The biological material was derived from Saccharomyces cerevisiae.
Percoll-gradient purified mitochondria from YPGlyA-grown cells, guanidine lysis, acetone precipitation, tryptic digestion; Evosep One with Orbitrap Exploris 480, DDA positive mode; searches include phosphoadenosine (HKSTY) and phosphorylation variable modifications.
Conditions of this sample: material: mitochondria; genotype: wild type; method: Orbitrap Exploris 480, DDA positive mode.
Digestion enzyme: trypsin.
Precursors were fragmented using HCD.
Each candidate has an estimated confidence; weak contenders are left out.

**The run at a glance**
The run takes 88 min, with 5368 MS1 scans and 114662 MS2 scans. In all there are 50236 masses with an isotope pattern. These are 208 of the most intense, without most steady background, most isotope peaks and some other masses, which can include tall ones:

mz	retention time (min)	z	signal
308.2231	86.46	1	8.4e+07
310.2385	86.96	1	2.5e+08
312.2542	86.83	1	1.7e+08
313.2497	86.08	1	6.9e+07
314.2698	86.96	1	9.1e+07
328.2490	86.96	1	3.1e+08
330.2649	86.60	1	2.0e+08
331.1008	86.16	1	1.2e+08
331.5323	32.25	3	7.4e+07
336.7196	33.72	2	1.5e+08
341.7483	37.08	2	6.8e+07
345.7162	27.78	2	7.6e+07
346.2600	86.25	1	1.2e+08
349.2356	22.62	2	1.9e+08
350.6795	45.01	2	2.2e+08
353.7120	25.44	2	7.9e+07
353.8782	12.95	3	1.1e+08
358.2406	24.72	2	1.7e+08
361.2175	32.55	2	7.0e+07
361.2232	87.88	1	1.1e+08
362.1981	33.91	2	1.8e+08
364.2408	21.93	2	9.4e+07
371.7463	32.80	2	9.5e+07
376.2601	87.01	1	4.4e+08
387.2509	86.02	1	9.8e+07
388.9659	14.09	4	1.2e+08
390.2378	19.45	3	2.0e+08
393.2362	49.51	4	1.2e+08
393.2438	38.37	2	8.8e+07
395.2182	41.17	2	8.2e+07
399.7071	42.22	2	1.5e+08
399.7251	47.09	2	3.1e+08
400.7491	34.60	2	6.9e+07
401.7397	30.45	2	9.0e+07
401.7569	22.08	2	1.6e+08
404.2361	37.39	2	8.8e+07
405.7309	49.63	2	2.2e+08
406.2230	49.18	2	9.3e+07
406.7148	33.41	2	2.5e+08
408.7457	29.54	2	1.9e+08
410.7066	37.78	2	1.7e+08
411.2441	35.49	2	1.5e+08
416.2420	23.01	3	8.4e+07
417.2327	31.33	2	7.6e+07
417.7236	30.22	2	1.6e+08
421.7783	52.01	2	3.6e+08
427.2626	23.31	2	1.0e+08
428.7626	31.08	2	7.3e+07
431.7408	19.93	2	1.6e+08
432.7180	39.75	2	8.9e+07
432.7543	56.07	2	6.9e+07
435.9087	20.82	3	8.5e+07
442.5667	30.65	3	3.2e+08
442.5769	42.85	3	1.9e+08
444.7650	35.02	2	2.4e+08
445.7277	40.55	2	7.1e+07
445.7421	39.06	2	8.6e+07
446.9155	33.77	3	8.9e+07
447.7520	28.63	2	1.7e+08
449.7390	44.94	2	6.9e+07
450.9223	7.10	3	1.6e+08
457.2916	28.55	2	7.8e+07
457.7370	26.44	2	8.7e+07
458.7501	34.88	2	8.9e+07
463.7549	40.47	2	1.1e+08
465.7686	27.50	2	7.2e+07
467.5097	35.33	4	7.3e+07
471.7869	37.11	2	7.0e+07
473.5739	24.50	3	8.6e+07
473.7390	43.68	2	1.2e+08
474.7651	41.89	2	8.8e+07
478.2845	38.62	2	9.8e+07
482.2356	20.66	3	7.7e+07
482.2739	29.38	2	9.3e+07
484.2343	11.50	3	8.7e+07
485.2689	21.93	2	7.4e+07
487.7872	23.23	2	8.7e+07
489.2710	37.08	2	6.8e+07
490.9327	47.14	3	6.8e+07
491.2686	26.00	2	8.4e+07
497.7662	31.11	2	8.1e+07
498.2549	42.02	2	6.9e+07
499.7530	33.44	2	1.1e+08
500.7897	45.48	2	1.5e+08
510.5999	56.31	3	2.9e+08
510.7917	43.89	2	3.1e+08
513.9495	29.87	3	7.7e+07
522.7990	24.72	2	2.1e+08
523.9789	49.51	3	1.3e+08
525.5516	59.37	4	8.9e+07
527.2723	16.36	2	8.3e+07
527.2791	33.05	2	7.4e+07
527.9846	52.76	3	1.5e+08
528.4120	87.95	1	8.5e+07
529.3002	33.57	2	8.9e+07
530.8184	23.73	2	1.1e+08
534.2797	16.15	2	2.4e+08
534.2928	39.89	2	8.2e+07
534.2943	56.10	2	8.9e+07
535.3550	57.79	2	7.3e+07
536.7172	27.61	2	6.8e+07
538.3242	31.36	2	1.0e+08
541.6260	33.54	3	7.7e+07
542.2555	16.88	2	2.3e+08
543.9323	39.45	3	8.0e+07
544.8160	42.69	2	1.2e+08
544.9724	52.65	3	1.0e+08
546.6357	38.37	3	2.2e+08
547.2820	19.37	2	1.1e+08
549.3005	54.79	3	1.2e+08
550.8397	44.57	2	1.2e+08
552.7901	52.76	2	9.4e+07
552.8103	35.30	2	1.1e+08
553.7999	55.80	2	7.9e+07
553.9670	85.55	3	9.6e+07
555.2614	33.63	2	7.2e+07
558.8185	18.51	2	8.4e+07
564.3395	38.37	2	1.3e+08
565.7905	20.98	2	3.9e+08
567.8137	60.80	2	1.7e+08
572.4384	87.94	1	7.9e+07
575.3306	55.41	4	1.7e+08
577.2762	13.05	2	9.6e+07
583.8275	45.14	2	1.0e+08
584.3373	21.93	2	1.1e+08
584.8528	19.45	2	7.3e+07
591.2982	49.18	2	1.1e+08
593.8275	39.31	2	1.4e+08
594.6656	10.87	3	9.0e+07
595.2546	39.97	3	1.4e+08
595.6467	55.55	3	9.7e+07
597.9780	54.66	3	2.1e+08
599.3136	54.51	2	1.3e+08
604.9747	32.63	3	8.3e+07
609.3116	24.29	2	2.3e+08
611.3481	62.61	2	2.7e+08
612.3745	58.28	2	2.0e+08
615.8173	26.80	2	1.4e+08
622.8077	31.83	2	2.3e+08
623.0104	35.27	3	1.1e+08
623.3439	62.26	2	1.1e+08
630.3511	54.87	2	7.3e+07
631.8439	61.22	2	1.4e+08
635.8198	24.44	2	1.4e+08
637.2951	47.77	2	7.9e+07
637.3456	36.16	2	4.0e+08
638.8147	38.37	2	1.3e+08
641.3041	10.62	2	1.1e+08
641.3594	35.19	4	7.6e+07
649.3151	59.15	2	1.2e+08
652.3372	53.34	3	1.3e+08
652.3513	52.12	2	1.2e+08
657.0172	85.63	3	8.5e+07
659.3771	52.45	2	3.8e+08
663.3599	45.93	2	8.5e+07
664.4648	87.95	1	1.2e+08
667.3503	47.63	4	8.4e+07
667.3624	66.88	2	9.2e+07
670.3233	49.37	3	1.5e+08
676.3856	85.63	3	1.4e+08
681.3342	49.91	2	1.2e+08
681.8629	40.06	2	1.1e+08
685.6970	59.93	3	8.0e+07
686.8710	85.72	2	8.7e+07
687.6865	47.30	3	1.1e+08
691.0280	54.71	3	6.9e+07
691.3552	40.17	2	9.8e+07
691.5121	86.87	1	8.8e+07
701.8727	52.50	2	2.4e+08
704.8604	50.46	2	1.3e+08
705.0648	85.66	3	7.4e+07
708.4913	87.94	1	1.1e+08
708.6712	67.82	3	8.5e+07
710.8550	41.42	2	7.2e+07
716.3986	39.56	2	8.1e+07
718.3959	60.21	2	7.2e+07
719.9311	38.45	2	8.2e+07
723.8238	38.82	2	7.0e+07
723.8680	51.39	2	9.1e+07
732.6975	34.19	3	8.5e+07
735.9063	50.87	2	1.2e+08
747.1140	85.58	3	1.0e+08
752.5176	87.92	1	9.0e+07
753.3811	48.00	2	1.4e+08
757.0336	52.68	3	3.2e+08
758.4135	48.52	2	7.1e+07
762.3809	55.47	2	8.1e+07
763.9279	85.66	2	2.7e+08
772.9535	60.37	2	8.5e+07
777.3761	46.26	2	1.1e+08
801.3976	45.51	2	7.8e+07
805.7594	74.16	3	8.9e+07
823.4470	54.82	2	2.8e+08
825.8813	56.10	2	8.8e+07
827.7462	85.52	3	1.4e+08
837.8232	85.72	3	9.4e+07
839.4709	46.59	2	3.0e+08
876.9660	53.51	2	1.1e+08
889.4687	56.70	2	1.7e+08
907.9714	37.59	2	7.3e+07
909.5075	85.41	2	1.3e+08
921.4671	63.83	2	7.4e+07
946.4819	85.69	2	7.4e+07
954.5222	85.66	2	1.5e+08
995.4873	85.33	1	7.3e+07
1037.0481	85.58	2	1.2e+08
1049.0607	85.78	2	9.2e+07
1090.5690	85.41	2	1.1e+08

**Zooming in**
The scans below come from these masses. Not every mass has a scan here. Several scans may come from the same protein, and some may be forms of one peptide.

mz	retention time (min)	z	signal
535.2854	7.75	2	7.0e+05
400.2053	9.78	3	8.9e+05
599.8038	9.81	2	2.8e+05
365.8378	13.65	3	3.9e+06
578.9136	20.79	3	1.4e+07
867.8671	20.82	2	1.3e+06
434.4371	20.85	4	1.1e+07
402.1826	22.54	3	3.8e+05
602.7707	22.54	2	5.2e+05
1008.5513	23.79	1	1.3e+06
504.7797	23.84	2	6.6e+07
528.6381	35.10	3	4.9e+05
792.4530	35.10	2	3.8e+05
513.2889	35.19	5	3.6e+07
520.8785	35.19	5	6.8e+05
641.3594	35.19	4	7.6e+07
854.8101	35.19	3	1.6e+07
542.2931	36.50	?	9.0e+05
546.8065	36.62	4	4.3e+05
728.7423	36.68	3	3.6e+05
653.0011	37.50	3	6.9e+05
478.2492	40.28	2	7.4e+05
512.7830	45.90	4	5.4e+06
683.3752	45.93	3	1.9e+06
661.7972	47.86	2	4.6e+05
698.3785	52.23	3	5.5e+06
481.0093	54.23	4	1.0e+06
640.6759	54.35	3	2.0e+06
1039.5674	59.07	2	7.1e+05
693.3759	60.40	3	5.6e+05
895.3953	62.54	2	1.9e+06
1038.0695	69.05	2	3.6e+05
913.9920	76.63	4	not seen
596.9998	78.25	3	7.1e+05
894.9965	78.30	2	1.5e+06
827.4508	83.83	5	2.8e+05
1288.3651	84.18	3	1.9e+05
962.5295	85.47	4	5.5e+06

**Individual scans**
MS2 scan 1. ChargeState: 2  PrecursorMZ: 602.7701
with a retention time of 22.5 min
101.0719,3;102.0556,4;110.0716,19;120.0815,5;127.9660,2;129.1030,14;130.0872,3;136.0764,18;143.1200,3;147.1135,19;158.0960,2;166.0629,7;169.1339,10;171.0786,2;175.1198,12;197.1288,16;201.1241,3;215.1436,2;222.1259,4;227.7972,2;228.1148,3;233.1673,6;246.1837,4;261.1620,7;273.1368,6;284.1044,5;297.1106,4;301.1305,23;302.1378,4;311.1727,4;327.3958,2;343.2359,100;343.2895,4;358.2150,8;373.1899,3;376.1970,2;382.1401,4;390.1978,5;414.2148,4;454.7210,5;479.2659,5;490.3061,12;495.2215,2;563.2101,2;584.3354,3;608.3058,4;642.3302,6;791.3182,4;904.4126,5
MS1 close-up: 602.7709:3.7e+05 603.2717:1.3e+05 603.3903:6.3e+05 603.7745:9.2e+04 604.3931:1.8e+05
Likeliest peptide: YHIIDHEYD
Conf.: 98%
From: Succinate dehydrogenase [ubiquinone] flavoprotein subunit, mitochondrial (SDH1, Q00711) (or a close relative)
Annotated peaks:
297.1106,y2
563.2101,y4
791.3182,y6
904.4126,y7
301.1305,b2
414.2148,b3
642.3302,b5
390.1978,b6^2
454.7210,b7^2
273.1368,a2
382.1401,int DHE
479.2659,int HIID
495.2215,int IDHE
102.0556,immonium E
110.0716,immonium H
136.0764,immonium Y

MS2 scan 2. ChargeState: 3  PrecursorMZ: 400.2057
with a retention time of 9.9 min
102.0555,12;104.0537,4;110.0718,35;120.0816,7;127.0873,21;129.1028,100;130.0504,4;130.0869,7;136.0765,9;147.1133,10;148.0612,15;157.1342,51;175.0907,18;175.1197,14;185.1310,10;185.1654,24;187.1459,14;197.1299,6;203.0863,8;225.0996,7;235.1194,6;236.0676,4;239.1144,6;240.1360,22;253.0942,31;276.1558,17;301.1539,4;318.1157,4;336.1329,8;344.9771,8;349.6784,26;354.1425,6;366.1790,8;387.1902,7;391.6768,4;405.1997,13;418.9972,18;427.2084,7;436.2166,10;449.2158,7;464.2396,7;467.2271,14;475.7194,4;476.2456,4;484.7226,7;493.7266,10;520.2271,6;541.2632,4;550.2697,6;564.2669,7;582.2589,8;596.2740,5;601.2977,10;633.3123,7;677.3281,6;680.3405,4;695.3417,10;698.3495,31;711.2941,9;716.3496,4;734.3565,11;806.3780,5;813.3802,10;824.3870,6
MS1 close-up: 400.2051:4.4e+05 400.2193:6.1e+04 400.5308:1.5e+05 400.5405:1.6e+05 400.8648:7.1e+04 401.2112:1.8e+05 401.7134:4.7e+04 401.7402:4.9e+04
Likeliest peptide: VIDHTLDEKE
Conf.: 99%
From: Succinate dehydrogenase [ubiquinone] flavoprotein subunit, mitochondrial (SDH1, Q00711)
Annotated peaks:
148.0612,y1
276.1558,y2
405.1997,y3
520.2271,y4
633.3123,y5
734.3565,y6
436.2166,y7^2
493.7266,y8^2
550.2697,y9^2
130.0504,y1-H2O
387.1902,y3-H2O
716.3496,y6-H2O
427.2084,y7-H2O^2
484.7226,y8-H2O^2
541.2632,y9-H2O^2
185.1654,a2
336.1329,int DHT-H2O
354.1425,int DHT
366.1790,int IDH
467.2271,int IDHT
102.0555,immonium E
110.0718,immonium H

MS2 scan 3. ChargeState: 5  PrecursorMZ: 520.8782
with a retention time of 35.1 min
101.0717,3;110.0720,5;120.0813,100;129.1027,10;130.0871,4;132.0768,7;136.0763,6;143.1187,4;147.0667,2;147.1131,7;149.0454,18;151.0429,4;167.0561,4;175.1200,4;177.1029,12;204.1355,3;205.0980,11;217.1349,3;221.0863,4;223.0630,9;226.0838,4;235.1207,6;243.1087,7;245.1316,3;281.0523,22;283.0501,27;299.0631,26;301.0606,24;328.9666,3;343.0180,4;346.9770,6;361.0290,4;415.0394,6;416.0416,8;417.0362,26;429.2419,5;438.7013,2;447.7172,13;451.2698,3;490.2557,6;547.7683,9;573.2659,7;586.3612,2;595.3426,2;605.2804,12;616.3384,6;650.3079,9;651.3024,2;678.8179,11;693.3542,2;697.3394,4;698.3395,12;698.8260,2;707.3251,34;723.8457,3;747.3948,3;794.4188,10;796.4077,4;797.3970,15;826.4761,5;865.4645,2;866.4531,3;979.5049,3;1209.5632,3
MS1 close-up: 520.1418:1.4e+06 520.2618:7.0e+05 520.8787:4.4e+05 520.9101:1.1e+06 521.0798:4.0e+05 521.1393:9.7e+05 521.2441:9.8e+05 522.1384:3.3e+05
Likeliest peptide: not identified

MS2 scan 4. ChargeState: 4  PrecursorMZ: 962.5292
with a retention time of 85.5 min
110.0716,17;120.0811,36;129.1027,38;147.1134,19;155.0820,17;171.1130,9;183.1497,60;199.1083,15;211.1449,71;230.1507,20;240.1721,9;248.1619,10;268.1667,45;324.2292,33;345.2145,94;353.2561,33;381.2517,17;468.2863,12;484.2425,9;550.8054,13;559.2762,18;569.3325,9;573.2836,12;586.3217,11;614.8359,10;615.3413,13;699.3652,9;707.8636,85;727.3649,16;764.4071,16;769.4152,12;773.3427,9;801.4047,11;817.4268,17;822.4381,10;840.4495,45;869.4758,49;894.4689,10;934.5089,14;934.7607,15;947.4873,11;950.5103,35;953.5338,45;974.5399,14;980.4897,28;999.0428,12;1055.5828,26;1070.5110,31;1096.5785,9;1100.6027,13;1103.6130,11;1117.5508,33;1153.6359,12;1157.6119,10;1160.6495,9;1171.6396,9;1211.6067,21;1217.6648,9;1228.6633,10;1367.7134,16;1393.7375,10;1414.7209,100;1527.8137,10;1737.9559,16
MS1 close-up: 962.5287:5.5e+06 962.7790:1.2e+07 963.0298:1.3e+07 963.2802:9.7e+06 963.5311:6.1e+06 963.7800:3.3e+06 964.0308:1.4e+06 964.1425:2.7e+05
Likeliest peptide: LPGISETAAIFAGVDVTKEPIPIIPTVHYNMGGIPTK
Conf.: 95%
From: Succinate dehydrogenase [ubiquinone] flavoprotein subunit, mitochondrial (SDH1, Q00711)
Annotated peaks:
147.1134,y1
248.1619,y2
345.2145,y3
817.4268,y8
980.4897,y9
1117.5508,y10
559.2762,y10^2
1414.7209,y13
707.8636,y13^2
1527.8137,y14
764.4071,y14^2
1737.9559,y16
869.4758,y16^2
974.5399,y18^2
1153.6359,y21^2
211.1449,b2
268.1667,b3
381.2517,b4
468.2863,b5
769.4152,b8
840.4495,b9
953.5338,b10
1100.6027,b11
1171.6396,b12
1228.6633,b13
950.5103,b19^2
999.0428,b20^2
1055.5828,b21^2
1160.6495,b23^2
129.1027,y1-H2O
230.1507,y2-H2O
822.4381,b9-H2O
183.1497,a2
240.1721,a3
353.2561,a4
155.0820,int PG
171.1130,int GI
199.1083,int PT
324.2292,int IPI
484.2425,int PGISE
110.0716,immonium H
120.0811,immonium F

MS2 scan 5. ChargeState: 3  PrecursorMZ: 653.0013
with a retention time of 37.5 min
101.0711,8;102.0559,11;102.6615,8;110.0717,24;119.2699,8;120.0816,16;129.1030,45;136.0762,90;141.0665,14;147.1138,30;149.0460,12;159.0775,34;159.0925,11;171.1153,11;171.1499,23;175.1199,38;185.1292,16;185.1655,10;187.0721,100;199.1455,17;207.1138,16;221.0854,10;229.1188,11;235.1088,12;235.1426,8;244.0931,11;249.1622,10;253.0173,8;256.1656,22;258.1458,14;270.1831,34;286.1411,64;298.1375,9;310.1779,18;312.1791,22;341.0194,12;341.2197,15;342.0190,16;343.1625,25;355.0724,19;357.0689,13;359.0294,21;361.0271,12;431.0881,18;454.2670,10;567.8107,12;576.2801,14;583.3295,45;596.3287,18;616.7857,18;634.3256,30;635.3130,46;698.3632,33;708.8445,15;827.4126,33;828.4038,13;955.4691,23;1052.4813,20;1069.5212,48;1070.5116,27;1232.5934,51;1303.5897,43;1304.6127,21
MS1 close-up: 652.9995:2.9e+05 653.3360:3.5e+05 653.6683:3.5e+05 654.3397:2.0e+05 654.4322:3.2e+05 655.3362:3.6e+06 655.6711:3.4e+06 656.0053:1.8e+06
Likeliest peptide: GEVVGVIAYNQEDGTIHR
Conf.: 99%
From: Succinate dehydrogenase [ubiquinone] flavoprotein subunit, mitochondrial (SDH1, Q00711) (or a close relative)
Annotated peaks:
175.1199,y1
312.1791,y2
583.3295,y5
698.3632,y6
827.4126,y7
955.4691,y8
1069.5212,y9
616.7857,y10^2
1303.5897,y11
708.8445,y12^2
187.0721,b2
286.1411,b3
1052.4813,y9-NH3
159.0775,a2
258.1458,a3
171.1499,int VV-CO
185.1292,int IA
199.1455,int VV
207.1138,int AY-CO
229.1188,int EV
235.1088,int AY
256.1656,int VVG
270.1831,int GVI
341.2197,int GVIA
101.0711,immonium Q
102.0559,immonium E
110.0717,immonium H
136.0762,immonium Y

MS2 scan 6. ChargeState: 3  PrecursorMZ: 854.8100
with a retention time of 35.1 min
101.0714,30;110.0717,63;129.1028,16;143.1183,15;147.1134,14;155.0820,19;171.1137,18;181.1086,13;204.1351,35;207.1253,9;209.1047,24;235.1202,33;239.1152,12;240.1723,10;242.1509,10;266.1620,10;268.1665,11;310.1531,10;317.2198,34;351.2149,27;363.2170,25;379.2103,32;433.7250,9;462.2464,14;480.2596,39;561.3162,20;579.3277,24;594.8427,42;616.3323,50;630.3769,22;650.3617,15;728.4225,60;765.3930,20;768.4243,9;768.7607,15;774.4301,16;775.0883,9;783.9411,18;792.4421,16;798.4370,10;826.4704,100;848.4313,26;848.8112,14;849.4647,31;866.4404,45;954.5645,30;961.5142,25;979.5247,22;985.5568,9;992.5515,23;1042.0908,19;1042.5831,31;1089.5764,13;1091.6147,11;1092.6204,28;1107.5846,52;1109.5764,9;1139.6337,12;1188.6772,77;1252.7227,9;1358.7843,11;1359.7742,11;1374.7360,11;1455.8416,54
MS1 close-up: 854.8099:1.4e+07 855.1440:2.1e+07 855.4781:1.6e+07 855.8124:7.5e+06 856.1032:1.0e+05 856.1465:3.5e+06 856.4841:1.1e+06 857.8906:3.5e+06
Likeliest peptide: AVAHTVADTLQPGLPHKPLPSDLGK
Conf.: 99%
From: Succinate dehydrogenase [ubiquinone] flavoprotein subunit, mitochondrial (SDH1, Q00711)
Annotated peaks:
147.1134,y1
204.1351,y2
317.2198,y3
616.3323,y6
826.4704,y8
954.5645,y9
1188.6772,y11
594.8427,y11^2
1358.7843,y13
1455.8416,y14
728.4225,y14^2
992.5515,y19^2
1042.0908,y20^2
774.4301,y22^3
171.1137,b2
242.1509,b3
379.2103,b4
480.2596,b5
579.3277,b6
650.3617,b7
765.3930,b8
866.4404,b9
433.7250,b9^2
979.5247,b10
1107.5846,b11
1374.7360,b14
129.1028,y1-H2O
783.9411,y15-NH3^2
462.2464,b5-H2O
561.3162,b6-H2O
848.4313,b9-H2O
961.5142,b10-H2O
1089.5764,b11-H2O
143.1183,a2
351.2149,a4
848.8112,precursor-H2O^3
155.0820,int PG
181.1086,int AH-CO
207.1253,int PH-CO
209.1047,int AH
235.1202,int PH
239.1152,int HT
266.1620,int HK
268.1665,int PGL
310.1531,int AHT
363.2170,int PHK
630.3769,int PGLPHK
101.0714,immonium Q
110.0717,immonium H

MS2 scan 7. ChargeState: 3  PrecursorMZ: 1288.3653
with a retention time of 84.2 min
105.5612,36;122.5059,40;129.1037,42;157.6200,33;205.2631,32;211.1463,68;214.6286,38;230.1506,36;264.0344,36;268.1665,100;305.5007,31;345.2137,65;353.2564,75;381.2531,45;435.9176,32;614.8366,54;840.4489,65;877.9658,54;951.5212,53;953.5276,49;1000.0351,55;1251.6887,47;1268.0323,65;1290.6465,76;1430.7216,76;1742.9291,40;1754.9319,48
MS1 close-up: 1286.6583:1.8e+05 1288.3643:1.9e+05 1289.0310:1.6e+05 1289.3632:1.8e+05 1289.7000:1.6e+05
Against scan 4, this peptide measures about 15.99 Da heavier. The peaks in common include that scan's b2, b3, b4, b9, b10 and y3. Shifted by that mass: that scan's y13 to 1430.7216.
Likeliest peptide: LPGISETAAIFAGVDVTKEPIPIIPTVHYNM[+15.9949]GGIPTK
Conf.: 60%
Not ruled out: something else (40%)
From: Succinate dehydrogenase [ubiquinone] flavoprotein subunit, mitochondrial (SDH1, Q00711), if the peptide is right
Annotated peaks:
345.2137,y3
1430.7216,y13
211.1463,b2
268.1665,b3
381.2531,b4
840.4489,b9
953.5276,b10
129.1037,y1-H2O
230.1506,y2-H2O
353.2564,a4

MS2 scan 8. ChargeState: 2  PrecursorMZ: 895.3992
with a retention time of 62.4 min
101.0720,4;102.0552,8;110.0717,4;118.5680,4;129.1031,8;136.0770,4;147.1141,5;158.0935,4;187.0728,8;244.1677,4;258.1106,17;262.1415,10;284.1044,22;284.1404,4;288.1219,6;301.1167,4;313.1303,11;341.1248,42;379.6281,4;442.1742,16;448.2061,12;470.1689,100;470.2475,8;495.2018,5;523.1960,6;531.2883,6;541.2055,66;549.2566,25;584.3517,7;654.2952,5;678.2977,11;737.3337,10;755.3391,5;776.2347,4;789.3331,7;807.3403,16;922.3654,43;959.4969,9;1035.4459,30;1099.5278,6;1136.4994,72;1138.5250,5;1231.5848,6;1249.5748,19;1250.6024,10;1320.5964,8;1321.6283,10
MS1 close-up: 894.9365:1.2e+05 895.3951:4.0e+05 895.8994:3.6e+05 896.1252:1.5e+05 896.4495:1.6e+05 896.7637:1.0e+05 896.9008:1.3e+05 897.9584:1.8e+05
Likeliest peptide: WN[-17.0265]GEALTIDEETGEDK
Conf.: 65%
Not ruled out: something else (35%)
From: Succinate dehydrogenase [ubiquinone] flavoprotein subunit, mitochondrial (SDH1, Q00711), if the peptide is right
Annotated peaks:
147.1141,y1
262.1415,y2
448.2061,y4
549.2566,y5
678.2977,y6
807.3403,y7
922.3654,y8
1035.4459,y9
1136.4994,y10
1249.5748,y11
284.1044,b2
341.1248,b3
470.1689,b4
541.2055,b5
654.2952,b6
755.3391,b7
129.1031,y1-H2O
789.3331,y7-H2O
1231.5848,y11-H2O
523.1960,b5-H2O
737.3337,b7-H2O
313.1303,a3
442.1742,a4
187.0728,int GE
258.1106,int GEA
288.1219,int ETG
102.0552,immonium E

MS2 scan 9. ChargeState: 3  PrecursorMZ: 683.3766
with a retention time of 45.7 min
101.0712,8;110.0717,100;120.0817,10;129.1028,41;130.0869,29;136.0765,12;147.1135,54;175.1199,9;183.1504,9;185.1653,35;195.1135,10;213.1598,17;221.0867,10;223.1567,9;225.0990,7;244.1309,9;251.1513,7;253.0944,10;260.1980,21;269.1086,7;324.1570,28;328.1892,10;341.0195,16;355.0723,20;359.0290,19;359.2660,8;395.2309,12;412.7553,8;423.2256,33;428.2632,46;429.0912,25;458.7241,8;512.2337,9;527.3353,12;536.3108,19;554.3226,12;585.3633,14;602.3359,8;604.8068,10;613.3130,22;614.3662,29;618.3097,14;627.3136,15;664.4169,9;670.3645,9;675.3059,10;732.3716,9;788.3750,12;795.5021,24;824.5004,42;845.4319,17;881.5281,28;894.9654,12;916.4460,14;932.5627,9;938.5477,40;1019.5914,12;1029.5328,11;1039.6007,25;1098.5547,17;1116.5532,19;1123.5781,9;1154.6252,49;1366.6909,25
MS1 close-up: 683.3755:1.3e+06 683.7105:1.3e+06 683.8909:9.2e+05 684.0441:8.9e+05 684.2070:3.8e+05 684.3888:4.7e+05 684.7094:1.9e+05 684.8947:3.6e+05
Likeliest peptide: KDHMYLQLSHLPPEVLK
Conf.: 99%
From: Succinate dehydrogenase [ubiquinone] flavoprotein subunit, mitochondrial (SDH1, Q00711)
Annotated peaks:
147.1135,y1
260.1980,y2
359.2660,y3
585.3633,y5
795.5021,y7
932.5627,y8
1019.5914,y9
602.3359,y15^3
244.1309,b2
512.2337,b4
675.3059,b5
788.3750,b6
916.4460,b7
458.7241,b7^2
1029.5328,b8
1116.5532,b9
627.3136,b10^2
1366.6909,b11
732.3716,b12^2
845.4319,b14^2
894.9654,b15^2
129.1028,y1-H2O
130.0869,y1-NH3
664.4169,y6-H2O
1098.5547,b9-H2O
618.3097,b10-H2O^2
324.1570,int PPE
423.2256,int PPEV
536.3108,int PPEVL
101.0712,immonium Q
110.0717,immonium H
136.0765,immonium Y

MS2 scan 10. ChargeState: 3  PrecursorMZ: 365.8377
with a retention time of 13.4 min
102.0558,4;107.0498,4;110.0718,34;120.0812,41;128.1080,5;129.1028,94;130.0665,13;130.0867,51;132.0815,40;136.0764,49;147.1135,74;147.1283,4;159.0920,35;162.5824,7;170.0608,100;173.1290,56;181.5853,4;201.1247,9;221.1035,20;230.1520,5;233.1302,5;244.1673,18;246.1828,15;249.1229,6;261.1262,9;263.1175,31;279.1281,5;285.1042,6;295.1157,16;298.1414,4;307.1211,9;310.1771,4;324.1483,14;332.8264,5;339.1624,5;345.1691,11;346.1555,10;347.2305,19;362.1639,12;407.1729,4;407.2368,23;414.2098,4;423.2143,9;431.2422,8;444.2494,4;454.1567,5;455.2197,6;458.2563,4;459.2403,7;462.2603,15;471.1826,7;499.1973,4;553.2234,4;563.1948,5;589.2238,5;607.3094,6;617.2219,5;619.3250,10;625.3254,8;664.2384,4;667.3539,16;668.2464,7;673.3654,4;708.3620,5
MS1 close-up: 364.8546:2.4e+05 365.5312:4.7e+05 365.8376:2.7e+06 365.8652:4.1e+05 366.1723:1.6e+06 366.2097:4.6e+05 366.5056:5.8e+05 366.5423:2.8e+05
Likeliest peptide: WHM[+15.9949]YDTVK
Conf.: 99%
From: Succinate dehydrogenase [ubiquinone] flavoprotein subunit, mitochondrial (SDH1, Q00711)
Annotated peaks:
147.1135,y1
246.1828,y2
347.2305,y3
462.2603,y4
625.3254,y5
455.2197,y7^2
324.1483,b2
471.1826,b3
129.1028,y1-H2O
130.0867,y1-NH3
444.2494,y4-H2O
607.3094,y5-H2O
708.3620,y6-CH4SO
423.2143,y7-CH4SO^2
563.1948,int HM[+15.9949]YD
110.0718,immonium H
136.0764,immonium Y
159.0920,immonium W

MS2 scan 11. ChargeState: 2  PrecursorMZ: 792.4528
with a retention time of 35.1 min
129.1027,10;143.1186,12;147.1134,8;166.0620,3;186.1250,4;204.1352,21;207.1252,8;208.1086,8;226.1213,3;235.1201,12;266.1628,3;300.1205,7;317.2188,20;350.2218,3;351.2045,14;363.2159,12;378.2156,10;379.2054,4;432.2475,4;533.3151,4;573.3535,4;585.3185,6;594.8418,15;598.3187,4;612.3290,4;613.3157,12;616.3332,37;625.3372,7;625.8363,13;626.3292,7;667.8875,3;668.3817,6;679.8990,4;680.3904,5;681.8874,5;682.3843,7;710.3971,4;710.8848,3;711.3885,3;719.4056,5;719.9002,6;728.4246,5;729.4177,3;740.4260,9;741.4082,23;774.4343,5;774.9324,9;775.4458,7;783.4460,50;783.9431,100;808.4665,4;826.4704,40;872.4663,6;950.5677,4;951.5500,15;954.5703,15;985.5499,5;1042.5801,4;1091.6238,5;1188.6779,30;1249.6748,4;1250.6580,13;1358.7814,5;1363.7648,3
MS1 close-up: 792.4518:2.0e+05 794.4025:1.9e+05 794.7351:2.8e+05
Relative to scan 6, the neutral mass is about 978.52 Da lighter. The peaks in common include that scan's y3, y6, y8, y9, y11, y11^2, y13 and y14^2.
Likeliest peptide: QPGLPHKPLPSDLGK
Conf.: 99%
From: Succinate dehydrogenase [ubiquinone] flavoprotein subunit, mitochondrial (SDH1, Q00711)
Annotated peaks:
147.1134,y1
204.1352,y2
317.2188,y3
432.2475,y4
616.3332,y6
729.4177,y7
826.4704,y8
954.5703,y9
1091.6238,y10
1188.6779,y11
594.8418,y11^2
1358.7814,y13
679.8990,y13^2
728.4246,y14^2
226.1213,b2
533.3151,b10^2
719.4056,b14^2
129.1027,y1-H2O
186.1250,y2-H2O
598.3187,y6-H2O
808.4665,y8-H2O
719.9002,y14-NH3^2
208.1086,b2-H2O
378.2156,b4-H2O
612.3290,b6-H2O
613.3157,b6-NH3
740.4260,b7-H2O
741.4082,b7-NH3
950.5677,b9-H2O
951.5500,b9-NH3
1249.6748,b12-H2O
1250.6580,b12-NH3
625.3372,b12-H2O^2
625.8363,b12-NH3^2
681.8874,b13-H2O^2
682.3843,b13-NH3^2
710.3971,b14-H2O^2
710.8848,b14-NH3^2
783.4460,precursor-H2O^2
783.9431,precursor-NH3^2
207.1252,int PH-CO
235.1201,int PH
266.1628,int HK
300.1205,int PSD
363.2159,int PHK
573.3535,int PHKPL
711.3885,b14-NH3^2 13C

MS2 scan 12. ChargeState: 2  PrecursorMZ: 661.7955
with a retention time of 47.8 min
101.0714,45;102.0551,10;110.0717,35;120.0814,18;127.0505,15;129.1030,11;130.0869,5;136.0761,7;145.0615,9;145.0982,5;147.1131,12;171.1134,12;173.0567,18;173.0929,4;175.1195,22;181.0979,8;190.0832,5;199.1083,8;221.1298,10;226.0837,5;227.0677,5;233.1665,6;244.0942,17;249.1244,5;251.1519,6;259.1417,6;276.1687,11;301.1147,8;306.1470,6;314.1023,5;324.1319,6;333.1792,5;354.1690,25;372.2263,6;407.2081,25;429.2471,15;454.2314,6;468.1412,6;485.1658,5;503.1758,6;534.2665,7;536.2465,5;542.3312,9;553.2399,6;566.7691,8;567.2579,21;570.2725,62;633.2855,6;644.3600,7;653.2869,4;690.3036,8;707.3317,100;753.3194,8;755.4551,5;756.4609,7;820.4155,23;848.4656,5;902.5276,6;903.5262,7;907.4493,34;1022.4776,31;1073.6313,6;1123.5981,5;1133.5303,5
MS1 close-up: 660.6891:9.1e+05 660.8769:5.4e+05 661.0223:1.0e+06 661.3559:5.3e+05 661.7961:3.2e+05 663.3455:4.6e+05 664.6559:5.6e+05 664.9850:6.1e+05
Likeliest peptide: GDQDSIHYMTR
Conf.: 99%
From: Succinate dehydrogenase [ubiquinone] flavoprotein subunit, mitochondrial (SDH1, Q00711)
Annotated peaks:
175.1195,y1
276.1687,y2
407.2081,y3
570.2725,y4
707.3317,y5
354.1690,y5^2
820.4155,y6
907.4493,y7
454.2314,y7^2
1022.4776,y8
633.2855,y10^2
173.0567,b2
301.1147,b3
503.1758,b5
753.3194,b7
259.1417,y2-NH3
690.3036,y5-NH3
566.7691,y9-H2O^2
567.2579,y9-NH3^2
485.1658,b5-H2O
145.0615,a2
653.2869,precursor-NH3^2
244.0942,int DQ
251.1519,int IH
101.0714,immonium Q
110.0717,immonium H
136.0761,immonium Y

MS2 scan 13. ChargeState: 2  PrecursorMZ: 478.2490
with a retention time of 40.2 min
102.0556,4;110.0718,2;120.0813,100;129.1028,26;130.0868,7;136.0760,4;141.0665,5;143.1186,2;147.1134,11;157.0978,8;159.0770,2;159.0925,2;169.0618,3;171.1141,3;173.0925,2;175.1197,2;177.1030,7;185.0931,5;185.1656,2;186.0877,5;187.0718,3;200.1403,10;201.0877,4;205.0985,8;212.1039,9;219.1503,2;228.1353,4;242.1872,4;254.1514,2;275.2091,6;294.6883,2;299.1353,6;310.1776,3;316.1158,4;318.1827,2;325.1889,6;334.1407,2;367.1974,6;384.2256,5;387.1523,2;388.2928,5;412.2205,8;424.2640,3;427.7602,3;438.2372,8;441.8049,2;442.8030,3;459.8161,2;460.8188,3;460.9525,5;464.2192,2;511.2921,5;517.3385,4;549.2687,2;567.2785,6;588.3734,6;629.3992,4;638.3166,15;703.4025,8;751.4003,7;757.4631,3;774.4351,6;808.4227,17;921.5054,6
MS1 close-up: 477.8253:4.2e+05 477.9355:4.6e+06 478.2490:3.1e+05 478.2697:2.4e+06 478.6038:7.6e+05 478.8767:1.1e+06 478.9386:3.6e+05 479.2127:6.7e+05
Likeliest peptide: FGLAEAGYK
Conf.: 99%
From: Succinate dehydrogenase [ubiquinone] flavoprotein subunit, mitochondrial (SDH1, Q00711) (or a close relative)
Annotated peaks:
147.1134,y1
310.1776,y2
367.1974,y3
438.2372,y4
567.2785,y5
638.3166,y6
751.4003,y7
808.4227,y8
205.0985,b2
318.1827,b3
129.1028,y1-H2O
130.0868,y1-NH3
549.2687,y5-H2O
177.1030,a2
143.1186,int GL-CO
171.1141,int GL
173.0925,int AE-CO
201.0877,int AE
102.0556,immonium E
120.0813,immonium F
136.0760,immonium Y

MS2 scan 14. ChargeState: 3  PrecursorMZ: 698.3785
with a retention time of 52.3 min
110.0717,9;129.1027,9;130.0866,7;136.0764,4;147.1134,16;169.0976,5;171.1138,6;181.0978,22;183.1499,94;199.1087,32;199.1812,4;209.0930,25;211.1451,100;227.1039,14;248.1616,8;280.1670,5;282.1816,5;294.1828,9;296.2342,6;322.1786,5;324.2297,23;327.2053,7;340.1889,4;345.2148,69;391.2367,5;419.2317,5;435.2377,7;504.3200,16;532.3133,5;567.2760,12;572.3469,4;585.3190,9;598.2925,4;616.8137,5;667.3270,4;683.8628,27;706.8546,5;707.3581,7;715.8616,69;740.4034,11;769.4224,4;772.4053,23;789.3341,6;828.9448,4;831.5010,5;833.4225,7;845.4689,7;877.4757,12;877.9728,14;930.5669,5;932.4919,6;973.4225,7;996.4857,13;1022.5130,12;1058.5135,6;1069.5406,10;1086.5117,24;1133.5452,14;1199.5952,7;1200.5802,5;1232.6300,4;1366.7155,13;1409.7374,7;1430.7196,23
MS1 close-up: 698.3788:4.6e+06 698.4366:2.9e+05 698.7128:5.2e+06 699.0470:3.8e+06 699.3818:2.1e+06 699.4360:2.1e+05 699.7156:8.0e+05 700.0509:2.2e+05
Compared with scan 4, this peptide measures about 1753.97 Da lighter. Recurring here: that scan's y1, y2 and y3.
Likeliest peptide: EPIPIIPTVHYNM[+15.9949]GGIPTK
Conf.: 99%
From: Succinate dehydrogenase [ubiquinone] flavoprotein subunit, mitochondrial (SDH1, Q00711)
Annotated peaks:
147.1134,y1
248.1616,y2
345.2148,y3
572.3469,y6
833.4225,y8
996.4857,y9
1133.5452,y10
567.2760,y10^2
616.8137,y11^2
1430.7196,y13
715.8616,y13^2
772.4053,y14^2
828.9448,y15^2
877.4757,y16^2
585.3190,y16^3
227.1039,b2
340.1889,b3
129.1027,y1-H2O
130.0866,y1-NH3
327.2053,y3-H2O
769.4224,y8-CH4SO
932.4919,y9-CH4SO
1069.5406,y10-CH4SO
1366.7155,y13-CH4SO
683.8628,y13-CH4SO^2
706.8546,y13-H2O^2
740.4034,y14-CH4SO^2
845.4689,y16-CH4SO^2
209.0930,b2-H2O
322.1786,b3-H2O
419.2317,b4-H2O
532.3133,b5-H2O
199.1087,a2
171.1138,int GI
183.1499,int PI-CO
211.1451,int PI
324.2297,int IPI
435.2377,int PTVH
110.0717,immonium H
136.0764,immonium Y
707.3581,y13-H2O^2 13C
877.9728,y16^2 13C

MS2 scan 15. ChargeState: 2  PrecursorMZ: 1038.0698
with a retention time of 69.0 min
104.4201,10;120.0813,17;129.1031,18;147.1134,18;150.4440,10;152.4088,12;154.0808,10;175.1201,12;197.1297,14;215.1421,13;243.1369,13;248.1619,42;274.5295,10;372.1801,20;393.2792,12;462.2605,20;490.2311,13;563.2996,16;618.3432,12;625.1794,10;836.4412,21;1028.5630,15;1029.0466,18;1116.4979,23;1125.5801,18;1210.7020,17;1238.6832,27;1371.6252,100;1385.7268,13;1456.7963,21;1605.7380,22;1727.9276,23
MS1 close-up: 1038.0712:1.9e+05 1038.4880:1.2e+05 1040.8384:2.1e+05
Likeliest peptide: ERLPGISETAAIFAGVDVTK picked at isotope +1
Conf.: 90%
From: Succinate dehydrogenase [ubiquinone] flavoprotein subunit, mitochondrial (SDH1, Q00711)
Annotated peaks:
147.1134,y1
248.1619,y2
462.2605,y4
618.3432,y6
836.4412,y8
1125.5801,b11
563.2996,b11^2
1238.6832,b12
1385.7268,b13
1456.7963,b14
1727.9276,b17
129.1031,y1-H2O
1028.5630,precursor-H2O^2
1029.0466,precursor-NH3^2
120.0813,immonium F

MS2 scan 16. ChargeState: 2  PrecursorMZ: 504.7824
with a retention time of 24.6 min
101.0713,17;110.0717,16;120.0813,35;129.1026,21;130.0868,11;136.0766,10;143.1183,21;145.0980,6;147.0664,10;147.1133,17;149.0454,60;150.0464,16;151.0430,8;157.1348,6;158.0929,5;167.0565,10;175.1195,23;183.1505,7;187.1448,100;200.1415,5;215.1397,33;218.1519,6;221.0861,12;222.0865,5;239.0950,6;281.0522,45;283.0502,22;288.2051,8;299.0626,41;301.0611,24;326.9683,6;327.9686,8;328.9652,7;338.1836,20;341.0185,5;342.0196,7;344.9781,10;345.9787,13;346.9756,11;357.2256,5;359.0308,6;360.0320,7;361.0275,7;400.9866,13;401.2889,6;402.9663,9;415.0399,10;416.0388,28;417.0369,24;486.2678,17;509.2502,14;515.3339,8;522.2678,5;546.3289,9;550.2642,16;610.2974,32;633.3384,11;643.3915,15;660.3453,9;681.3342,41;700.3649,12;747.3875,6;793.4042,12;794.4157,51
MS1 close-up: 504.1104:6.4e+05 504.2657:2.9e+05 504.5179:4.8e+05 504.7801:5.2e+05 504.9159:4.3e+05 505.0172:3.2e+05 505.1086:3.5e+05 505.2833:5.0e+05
Likeliest peptide: TIIATGGYGR
Conf.: 90%
From: Succinate dehydrogenase [ubiquinone] flavoprotein subunit, mitochondrial (SDH1, Q00711)
Annotated peaks:
175.1195,y1
509.2502,y5
610.2974,y6
681.3342,y7
794.4157,y8
215.1397,b2
158.0929,y1-NH3
187.1448,a2
136.0766,immonium Y

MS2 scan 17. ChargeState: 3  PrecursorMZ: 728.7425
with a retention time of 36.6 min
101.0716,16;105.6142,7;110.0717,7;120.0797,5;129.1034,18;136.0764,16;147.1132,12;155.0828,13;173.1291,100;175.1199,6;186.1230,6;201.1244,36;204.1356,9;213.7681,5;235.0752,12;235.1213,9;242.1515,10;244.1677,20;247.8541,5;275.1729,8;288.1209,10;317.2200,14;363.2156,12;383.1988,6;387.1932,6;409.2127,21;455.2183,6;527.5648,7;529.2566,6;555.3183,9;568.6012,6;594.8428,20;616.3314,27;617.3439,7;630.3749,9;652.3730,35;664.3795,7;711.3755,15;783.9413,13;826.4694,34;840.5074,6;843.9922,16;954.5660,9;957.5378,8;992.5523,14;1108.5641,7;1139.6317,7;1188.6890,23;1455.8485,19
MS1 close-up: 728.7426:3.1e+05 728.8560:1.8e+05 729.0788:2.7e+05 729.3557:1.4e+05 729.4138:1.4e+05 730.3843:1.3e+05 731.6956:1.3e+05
Against scan 6, this peptide measures about 378.20 Da lighter. The peaks in common include that scan's y3, y6, y8, y9, y11, y11^2, y14 and y19^2. Moved by the same mass: that scan's b6 to 201.1244 (b2 here), b8 to 387.1932 (b4 here).
Likeliest peptide: TVADTLQPGLPHKPLPSDLGK
Conf.: 99%
From: Succinate dehydrogenase [ubiquinone] flavoprotein subunit, mitochondrial (SDH1, Q00711)
Annotated peaks:
147.1132,y1
204.1356,y2
317.2200,y3
616.3314,y6
826.4694,y8
954.5660,y9
1188.6890,y11
594.8428,y11^2
1455.8485,y14
992.5523,y19^2
201.1244,b2
387.1932,b4
129.1034,y1-H2O
186.1230,y2-H2O
783.9413,y15-NH3^2
711.3755,b7-H2O
173.1291,a2
244.1677,a3
155.0828,int PG
235.1213,int PH
242.1515,int LQ
288.1209,int ADT
363.2156,int PHK
630.3749,int PGLPHK
101.0716,immonium Q
110.0717,immonium H

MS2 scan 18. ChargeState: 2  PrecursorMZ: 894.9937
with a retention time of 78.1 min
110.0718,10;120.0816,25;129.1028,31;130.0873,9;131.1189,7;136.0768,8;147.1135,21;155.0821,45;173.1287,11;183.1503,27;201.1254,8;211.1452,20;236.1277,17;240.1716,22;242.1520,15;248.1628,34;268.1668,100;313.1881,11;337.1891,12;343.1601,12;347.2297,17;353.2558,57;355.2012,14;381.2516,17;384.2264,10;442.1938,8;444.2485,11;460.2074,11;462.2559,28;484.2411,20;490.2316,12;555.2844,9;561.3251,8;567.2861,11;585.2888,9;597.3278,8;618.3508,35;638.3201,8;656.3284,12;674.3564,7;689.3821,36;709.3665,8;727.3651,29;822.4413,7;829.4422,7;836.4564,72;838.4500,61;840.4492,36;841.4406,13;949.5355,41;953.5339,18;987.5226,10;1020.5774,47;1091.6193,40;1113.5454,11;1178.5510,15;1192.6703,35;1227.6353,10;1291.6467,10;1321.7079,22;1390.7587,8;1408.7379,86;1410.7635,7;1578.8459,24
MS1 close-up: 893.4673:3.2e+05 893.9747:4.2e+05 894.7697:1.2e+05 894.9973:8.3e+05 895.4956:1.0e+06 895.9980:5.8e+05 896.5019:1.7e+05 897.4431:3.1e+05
Against scan 4, this peptide measures about 2058.11 Da lighter. Shared peaks include scan 4's b2, b3, b4, b9, b10, y1 and y2.
Likeliest peptide: LPGISETAAIFAGVDVTK
Conf.: 99%
From: Succinate dehydrogenase [ubiquinone] flavoprotein subunit, mitochondrial (SDH1, Q00711)
Annotated peaks:
147.1135,y1
248.1628,y2
347.2297,y3
462.2559,y4
561.3251,y5
618.3508,y6
689.3821,y7
836.4564,y8
949.5355,y9
1020.5774,y10
1091.6193,y11
1192.6703,y12
1321.7079,y13
1408.7379,y14
1578.8459,y16
838.4500,y17^2
211.1452,b2
268.1668,b3
381.2516,b4
597.3278,b6
840.4492,b9
953.5339,b10
129.1028,y1-H2O
130.0873,y1-NH3
444.2485,y4-H2O
829.4422,y17-H2O^2
822.4413,b9-H2O
183.1503,a2
240.1716,a3
353.2558,a4
155.0821,int PG
173.1287,int IS-CO
201.1254,int IS
343.1601,int AGVD
355.2012,int PGIS
484.2411,int PGISE
585.2888,int PGISET
120.0816,immonium F

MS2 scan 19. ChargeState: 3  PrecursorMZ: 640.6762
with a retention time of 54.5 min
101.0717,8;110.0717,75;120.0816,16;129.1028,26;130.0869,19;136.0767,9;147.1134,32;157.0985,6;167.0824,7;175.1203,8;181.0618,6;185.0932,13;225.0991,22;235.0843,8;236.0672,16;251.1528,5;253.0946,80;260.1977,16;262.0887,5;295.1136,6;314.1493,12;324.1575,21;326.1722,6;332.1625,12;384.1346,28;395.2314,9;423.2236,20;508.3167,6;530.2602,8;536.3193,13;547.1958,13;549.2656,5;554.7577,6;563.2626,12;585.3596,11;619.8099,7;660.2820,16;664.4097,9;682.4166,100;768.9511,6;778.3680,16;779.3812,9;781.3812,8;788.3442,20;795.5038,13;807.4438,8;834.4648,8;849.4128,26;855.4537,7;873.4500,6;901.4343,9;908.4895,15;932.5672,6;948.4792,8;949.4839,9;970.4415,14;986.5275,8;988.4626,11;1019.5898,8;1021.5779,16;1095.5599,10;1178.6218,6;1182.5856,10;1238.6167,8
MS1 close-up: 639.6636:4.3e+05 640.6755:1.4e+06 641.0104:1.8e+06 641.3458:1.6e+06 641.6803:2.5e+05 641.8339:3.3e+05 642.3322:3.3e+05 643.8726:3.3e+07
Relative to scan 9, this peptide measures about 128.10 Da lighter. The peaks in common include that scan's y1, y2, y5, y7, y8 and y9. Shifted by that mass: that scan's b4 to 384.1346 (b3 here), b5 to 547.1958 (b4 here), b6 to 660.2820 (b5 here), b7 to 788.3442 (b6 here), b8 to 901.4343 (b7 here).
Likeliest peptide: DHMYLQLSHLPPEVLK
Conf.: 99%
From: Succinate dehydrogenase [ubiquinone] flavoprotein subunit, mitochondrial (SDH1, Q00711)
Annotated peaks:
147.1134,y1
260.1977,y2
585.3596,y5
682.4166,y6
795.5038,y7
932.5672,y8
1019.5898,y9
768.9511,y13^2
834.4648,y14^2
253.0946,b2
384.1346,b3
547.1958,b4
660.2820,b5
788.3442,b6
901.4343,b7
988.4626,b8
563.2626,b9^2
1238.6167,b10
619.8099,b10^2
781.3812,b13^2
129.1028,y1-H2O
130.0869,y1-NH3
664.4097,y6-H2O
235.0843,b2-H2O
970.4415,b8-H2O
554.7577,b9-NH3^2
225.0991,a2
251.1528,int HL
295.1136,int MY
324.1575,int PPE
326.1722,int PEV
423.2236,int PPEV
101.0717,immonium Q
110.0717,immonium H
136.0767,immonium Y

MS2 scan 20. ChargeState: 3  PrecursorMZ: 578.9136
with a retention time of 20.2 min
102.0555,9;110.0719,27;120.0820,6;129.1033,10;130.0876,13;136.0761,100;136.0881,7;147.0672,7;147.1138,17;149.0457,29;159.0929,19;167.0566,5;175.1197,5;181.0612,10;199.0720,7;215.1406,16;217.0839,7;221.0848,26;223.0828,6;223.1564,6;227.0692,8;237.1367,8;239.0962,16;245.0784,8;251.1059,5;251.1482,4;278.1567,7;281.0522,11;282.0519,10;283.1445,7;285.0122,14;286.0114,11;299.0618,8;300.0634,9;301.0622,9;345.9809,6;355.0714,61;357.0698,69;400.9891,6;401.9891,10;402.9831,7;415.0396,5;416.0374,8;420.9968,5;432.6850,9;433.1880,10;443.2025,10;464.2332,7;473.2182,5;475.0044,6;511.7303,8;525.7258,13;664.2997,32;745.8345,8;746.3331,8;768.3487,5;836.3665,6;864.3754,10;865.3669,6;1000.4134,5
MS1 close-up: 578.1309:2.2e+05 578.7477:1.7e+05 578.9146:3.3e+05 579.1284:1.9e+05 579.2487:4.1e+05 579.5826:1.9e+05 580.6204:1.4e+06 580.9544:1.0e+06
Likeliest peptide: EDYPNRDDEHWMK
Conf.: 90%
From: Succinate dehydrogenase [ubiquinone] flavoprotein subunit, mitochondrial (SDH1, Q00711)
Annotated peaks:
147.1138,y1
278.1567,y2
464.2332,y3
664.2997,y10^2
443.2025,y10^3
745.8345,y11^2
245.0784,b2
129.1033,y1-H2O
130.0876,y1-NH3
227.0692,b2-H2O
102.0555,a1
217.0839,a2
110.0719,immonium H
136.0761,immonium Y
159.0929,immonium W
746.3331,y11^2 13C

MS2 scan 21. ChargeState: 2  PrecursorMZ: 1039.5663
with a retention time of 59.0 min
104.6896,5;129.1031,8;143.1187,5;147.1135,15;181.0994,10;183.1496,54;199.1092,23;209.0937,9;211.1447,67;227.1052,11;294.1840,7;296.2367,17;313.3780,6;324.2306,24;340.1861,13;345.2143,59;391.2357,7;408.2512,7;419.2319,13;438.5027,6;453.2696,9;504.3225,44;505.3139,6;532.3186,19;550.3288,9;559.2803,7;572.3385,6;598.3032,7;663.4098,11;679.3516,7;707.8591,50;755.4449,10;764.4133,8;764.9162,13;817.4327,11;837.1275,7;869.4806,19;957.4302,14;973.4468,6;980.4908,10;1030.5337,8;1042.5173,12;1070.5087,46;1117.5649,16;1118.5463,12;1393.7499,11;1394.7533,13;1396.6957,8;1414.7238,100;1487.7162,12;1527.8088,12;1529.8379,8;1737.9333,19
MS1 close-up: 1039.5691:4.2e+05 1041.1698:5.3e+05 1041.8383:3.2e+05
Likeliest peptide: EPIPIIPTVHYNMGGIPTK picked at isotope +1
Conf.: 99%
From: Succinate dehydrogenase [ubiquinone] flavoprotein subunit, mitochondrial (SDH1, Q00711)
Annotated peaks:
147.1135,y1
345.2143,y3
572.3385,y6
817.4327,y8
980.4908,y9
1117.5649,y10
559.2803,y10^2
1414.7238,y13
707.8591,y13^2
1527.8088,y14
764.4133,y14^2
1737.9333,y16
869.4806,y16^2
227.1052,b2
340.1861,b3
550.3288,b5
663.4098,b6
129.1031,y1-H2O
1396.6957,y13-H2O
209.0937,b2-H2O
419.2319,b4-H2O
532.3186,b5-H2O
679.3516,b12-NH3^2
199.1092,a2
1030.5337,precursor-NH3^2
183.1496,int PI-CO
211.1447,int PI
324.2306,int IPI
598.3032,int PTVHY
764.9162,y14^2 13C

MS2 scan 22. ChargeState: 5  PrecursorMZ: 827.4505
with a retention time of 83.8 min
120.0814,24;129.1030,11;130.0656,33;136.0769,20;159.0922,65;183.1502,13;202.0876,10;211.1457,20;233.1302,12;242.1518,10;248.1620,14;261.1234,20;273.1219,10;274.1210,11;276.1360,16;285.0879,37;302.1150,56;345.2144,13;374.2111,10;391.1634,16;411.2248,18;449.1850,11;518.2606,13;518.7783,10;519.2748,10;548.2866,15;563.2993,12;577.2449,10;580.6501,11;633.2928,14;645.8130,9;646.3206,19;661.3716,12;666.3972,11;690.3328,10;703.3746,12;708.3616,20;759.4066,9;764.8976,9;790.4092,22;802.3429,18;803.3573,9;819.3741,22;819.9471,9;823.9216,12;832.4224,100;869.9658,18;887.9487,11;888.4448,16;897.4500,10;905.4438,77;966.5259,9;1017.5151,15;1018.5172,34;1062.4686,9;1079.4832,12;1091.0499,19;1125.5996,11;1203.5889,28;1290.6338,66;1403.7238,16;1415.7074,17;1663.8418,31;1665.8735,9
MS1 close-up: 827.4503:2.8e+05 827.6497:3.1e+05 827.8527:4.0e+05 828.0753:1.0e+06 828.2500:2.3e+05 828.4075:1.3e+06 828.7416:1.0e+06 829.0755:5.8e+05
Likeliest peptide: ERLPGISETAAIFAGVDVTKEPIPIIPTVHYN[+0.9840]MGGIPTK
Conf.: 55%
Not ruled out: something else (45%)
From: Succinate dehydrogenase [ubiquinone] flavoprotein subunit, mitochondrial (SDH1, Q00711), if the peptide is right
Annotated peaks:
248.1620,y2
345.2144,y3
1415.7074,y13
708.3616,y13^2
764.8976,y14^2
869.9658,y16^2
666.3972,b6
1125.5996,b11
563.2993,b11^2
129.1030,y1-H2O
966.5259,y18-NH3^2
518.7783,b10-H2O^2
519.2748,b10-NH3^2
120.0814,immonium F
136.0769,immonium Y

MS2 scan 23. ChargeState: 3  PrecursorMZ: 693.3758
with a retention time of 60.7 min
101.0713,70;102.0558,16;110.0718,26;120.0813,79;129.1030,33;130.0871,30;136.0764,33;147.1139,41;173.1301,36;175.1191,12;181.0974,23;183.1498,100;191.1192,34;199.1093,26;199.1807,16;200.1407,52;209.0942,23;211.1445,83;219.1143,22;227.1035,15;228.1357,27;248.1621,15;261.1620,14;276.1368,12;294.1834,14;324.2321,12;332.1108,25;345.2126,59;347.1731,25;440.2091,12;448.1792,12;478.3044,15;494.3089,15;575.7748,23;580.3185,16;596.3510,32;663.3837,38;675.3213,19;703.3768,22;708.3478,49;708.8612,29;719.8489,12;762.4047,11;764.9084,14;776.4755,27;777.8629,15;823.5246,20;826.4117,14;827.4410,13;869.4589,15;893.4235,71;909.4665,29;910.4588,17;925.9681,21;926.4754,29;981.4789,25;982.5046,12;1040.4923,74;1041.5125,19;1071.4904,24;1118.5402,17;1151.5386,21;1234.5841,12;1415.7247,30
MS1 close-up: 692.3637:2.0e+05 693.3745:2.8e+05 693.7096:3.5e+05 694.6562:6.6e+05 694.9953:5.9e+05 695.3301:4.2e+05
Relative to scan 14, this peptide measures about 15.01 Da lighter. The peaks in common include that scan's b2, y1, y2 and y3. Shifted by that mass, divided by the ion's charge: that scan's y9 to 981.4789, y10 to 1118.5402, y13 to 1415.7247, y13^2 to 708.3478, y14^2 to 764.9084.
Likeliest peptide: EPIPIIPTVHYN[+0.9840]MGGIPTK
Conf.: 95%
From: Succinate dehydrogenase [ubiquinone] flavoprotein subunit, mitochondrial (SDH1, Q00711)
Annotated peaks:
147.1139,y1
248.1621,y2
345.2126,y3
703.3768,y7
981.4789,y9
1118.5402,y10
1415.7247,y13
708.3478,y13^2
764.9084,y14^2
580.3185,y16^3
227.1035,b2
129.1030,y1-H2O
130.0871,y1-NH3
209.0942,b2-H2O
102.0558,a1
199.1093,a2
228.1357,int GGI
324.2321,int IPI
110.0718,immonium H
136.0764,immonium Y

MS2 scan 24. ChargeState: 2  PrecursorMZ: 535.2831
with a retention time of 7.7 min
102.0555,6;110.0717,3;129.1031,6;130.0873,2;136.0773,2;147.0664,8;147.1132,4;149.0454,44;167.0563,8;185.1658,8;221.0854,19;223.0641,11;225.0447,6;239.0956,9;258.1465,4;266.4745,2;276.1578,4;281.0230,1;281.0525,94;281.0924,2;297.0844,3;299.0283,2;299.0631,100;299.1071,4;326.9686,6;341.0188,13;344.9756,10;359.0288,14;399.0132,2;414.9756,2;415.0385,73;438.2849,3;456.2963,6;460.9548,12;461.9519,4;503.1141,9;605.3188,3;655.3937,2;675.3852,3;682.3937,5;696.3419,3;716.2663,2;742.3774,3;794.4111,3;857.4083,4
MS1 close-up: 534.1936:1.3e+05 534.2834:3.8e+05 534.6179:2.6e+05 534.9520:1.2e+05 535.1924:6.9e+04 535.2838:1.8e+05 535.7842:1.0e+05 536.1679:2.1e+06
Compared with scan 2, this peptide measures about 129.04 Da lighter. Shifted by that mass: that scan's y2 to 147.1132 (y1 here), y3 to 276.1578 (y2 here), y6 to 605.3188 (y5 here).
Likeliest peptide: VIDHTLDEK
Conf.: 90%
From: Succinate dehydrogenase [ubiquinone] flavoprotein subunit, mitochondrial (SDH1, Q00711)
Annotated peaks:
147.1132,y1
276.1578,y2
605.3188,y5
742.3774,y6
857.4083,y7
794.4111,b7
129.1031,y1-H2O
130.0873,y1-NH3
258.1465,y2-H2O
185.1658,a2
102.0555,immonium E
110.0717,immonium H

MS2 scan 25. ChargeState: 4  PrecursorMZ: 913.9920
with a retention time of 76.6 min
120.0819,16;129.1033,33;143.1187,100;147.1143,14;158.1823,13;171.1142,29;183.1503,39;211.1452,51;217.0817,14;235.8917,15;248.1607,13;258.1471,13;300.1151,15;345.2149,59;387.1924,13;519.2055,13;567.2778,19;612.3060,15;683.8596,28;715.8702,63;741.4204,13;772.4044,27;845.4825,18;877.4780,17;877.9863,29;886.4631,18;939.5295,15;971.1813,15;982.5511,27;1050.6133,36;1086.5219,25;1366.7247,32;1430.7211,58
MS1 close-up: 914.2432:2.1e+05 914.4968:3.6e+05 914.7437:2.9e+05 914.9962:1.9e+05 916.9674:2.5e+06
Compared with scan 14, the neutral mass is about 1559.83 Da heavier. The peaks in common include scan 14's y1, y2, y3, y10^2, y13, y13^2, y14^2 and y16^2.
Likeliest peptide: GISETAAIFAGVDVTKEPIPIIPTVHYNM[+15.9949]GGIPTK
Conf.: 90%
From: Succinate dehydrogenase [ubiquinone] flavoprotein subunit, mitochondrial (SDH1, Q00711)
Annotated peaks:
147.1143,y1
248.1607,y2
345.2149,y3
567.2778,y10^2
1430.7211,y13
715.8702,y13^2
772.4044,y14^2
877.4780,y16^2
982.5511,y18^2
171.1142,b2
258.1471,b3
387.1924,b4
129.1033,y1-H2O
1366.7247,y13-CH4SO
845.4825,y16-CH4SO^2
612.3060,b7-H2O
143.1187,a2
183.1503,int PI-CO
211.1452,int PI
217.0817,int SE
120.0819,immonium F
877.9863,y16^2 13C

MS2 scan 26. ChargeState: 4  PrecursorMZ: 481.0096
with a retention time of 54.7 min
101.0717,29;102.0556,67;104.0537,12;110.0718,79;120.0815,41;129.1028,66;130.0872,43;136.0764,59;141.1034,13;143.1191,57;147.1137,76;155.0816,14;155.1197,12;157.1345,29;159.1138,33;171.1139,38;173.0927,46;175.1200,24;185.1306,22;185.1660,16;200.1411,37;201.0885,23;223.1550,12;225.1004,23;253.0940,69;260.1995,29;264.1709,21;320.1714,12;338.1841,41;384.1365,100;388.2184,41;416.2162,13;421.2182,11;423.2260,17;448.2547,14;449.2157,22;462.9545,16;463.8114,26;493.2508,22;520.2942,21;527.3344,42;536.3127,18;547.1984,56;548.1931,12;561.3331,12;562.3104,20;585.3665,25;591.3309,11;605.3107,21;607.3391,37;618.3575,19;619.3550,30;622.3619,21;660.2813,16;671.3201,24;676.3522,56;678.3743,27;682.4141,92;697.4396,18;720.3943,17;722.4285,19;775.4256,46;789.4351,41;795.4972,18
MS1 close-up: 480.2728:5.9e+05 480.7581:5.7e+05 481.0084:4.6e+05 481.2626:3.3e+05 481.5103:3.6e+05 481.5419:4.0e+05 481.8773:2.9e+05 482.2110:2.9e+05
Likeliest peptide: DHMYLQLSHLPPEVLK picked at isotope +1
Conf.: 99%
From: Succinate dehydrogenase [ubiquinone] flavoprotein subunit, mitochondrial (SDH1, Q00711)
Annotated peaks:
147.1137,y1
260.1995,y2
585.3665,y5
682.4141,y6
795.4972,y7
253.0940,b2
384.1365,b3
547.1984,b4
660.2813,b5
129.1028,y1-H2O
130.0872,y1-NH3
622.3619,y11-NH3^2
225.1004,a2
320.1714,int LSH-H2O
338.1841,int LSH
423.2260,int PPEV
536.3127,int PPEVL
101.0717,immonium Q
102.0556,immonium E
104.0537,immonium M
110.0718,immonium H
136.0764,immonium Y

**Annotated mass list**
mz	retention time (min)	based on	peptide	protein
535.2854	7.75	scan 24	VIDHTLDEK	SDH1
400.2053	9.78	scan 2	VIDHTLDEKE	SDH1
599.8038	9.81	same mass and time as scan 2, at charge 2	VIDHTLDEKE	SDH1
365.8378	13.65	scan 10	WHM[+15.9949]YDTVK	SDH1
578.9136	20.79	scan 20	EDYPNRDDEHWMK	SDH1
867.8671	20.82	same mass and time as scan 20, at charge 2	EDYPNRDDEHWMK	SDH1
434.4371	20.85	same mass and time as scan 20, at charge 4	EDYPNRDDEHWMK	SDH1
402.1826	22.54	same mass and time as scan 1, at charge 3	YHIIDHEYD	SDH1 (or a close relative)
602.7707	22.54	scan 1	YHIIDHEYD	SDH1 (or a close relative)
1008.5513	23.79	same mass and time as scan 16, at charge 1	TIIATGGYGR	SDH1
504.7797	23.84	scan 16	TIIATGGYGR	SDH1
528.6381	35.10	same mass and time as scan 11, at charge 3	QPGLPHKPLPSDLGK	SDH1
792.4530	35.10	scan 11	QPGLPHKPLPSDLGK	SDH1
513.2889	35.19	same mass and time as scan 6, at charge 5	AVAHTVADTLQPGLPHKPLPSDLGK	SDH1
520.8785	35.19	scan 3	not assigned	-
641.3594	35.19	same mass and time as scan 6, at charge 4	AVAHTVADTLQPGLPHKPLPSDLGK	SDH1
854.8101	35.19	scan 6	AVAHTVADTLQPGLPHKPLPSDLGK	SDH1
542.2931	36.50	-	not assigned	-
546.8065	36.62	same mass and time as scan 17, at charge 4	TVADTLQPGLPHKPLPSDLGK	SDH1
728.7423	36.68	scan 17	TVADTLQPGLPHKPLPSDLGK	SDH1
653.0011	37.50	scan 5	GEVVGVIAYNQEDGTIHR	SDH1 (or a close relative)
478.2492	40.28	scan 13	FGLAEAGYK	SDH1 (or a close relative)
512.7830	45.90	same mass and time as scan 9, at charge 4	KDHMYLQLSHLPPEVLK	SDH1
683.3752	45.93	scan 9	KDHMYLQLSHLPPEVLK	SDH1
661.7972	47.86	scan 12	GDQDSIHYMTR	SDH1
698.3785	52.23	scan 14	EPIPIIPTVHYNM[+15.9949]GGIPTK	SDH1
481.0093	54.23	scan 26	DHMYLQLSHLPPEVLK picked at isotope +1	SDH1
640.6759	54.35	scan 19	DHMYLQLSHLPPEVLK	SDH1
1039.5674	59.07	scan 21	EPIPIIPTVHYNMGGIPTK picked at isotope +1	SDH1
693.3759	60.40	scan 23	EPIPIIPTVHYN[+0.9840]MGGIPTK	SDH1
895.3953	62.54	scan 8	WN[-17.0265]GEALTIDEETGEDK (uncertain)	SDH1, if the peptide is right
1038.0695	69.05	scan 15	ERLPGISETAAIFAGVDVTK picked at isotope +1	SDH1
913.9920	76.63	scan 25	GISETAAIFAGVDVTKEPIPIIPTVHYNM[+15.9949]GGIPTK	SDH1
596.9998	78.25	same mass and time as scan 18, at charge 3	LPGISETAAIFAGVDVTK	SDH1
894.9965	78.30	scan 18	LPGISETAAIFAGVDVTK	SDH1
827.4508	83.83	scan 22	ERLPGISETAAIFAGVDVTKEPIPIIPTVHYN[+0.9840]MGGIPTK (uncertain)	SDH1, if the peptide is right
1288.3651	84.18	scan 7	LPGISETAAIFAGVDVTKEPIPIIPTVHYNM[+15.9949]GGIPTK (uncertain)	SDH1, if the peptide is right
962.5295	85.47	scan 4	LPGISETAAIFAGVDVTKEPIPIIPTVHYNMGGIPTK	SDH1

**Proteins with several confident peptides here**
- Scans 1, 2, 4, 5, 6, 9, 10, 11, 12, 13, 14, 15, 16, 17, 18, 19, 20, 21, 23, 24, 25 and 26: 19 peptides of Succinate dehydrogenase [ubiquinone] flavoprotein subunit, mitochondrial (SDH1, Q00711). These scans cover residues 46-54, 69-77, 112-119, 125-135, 220-237, 243-252, 352-407, 459-483, 588-600 and 620-629 of its 640 residues. 3 of the peptides could also come from a close relative. Scans 7, 8 and 22 may belong here too.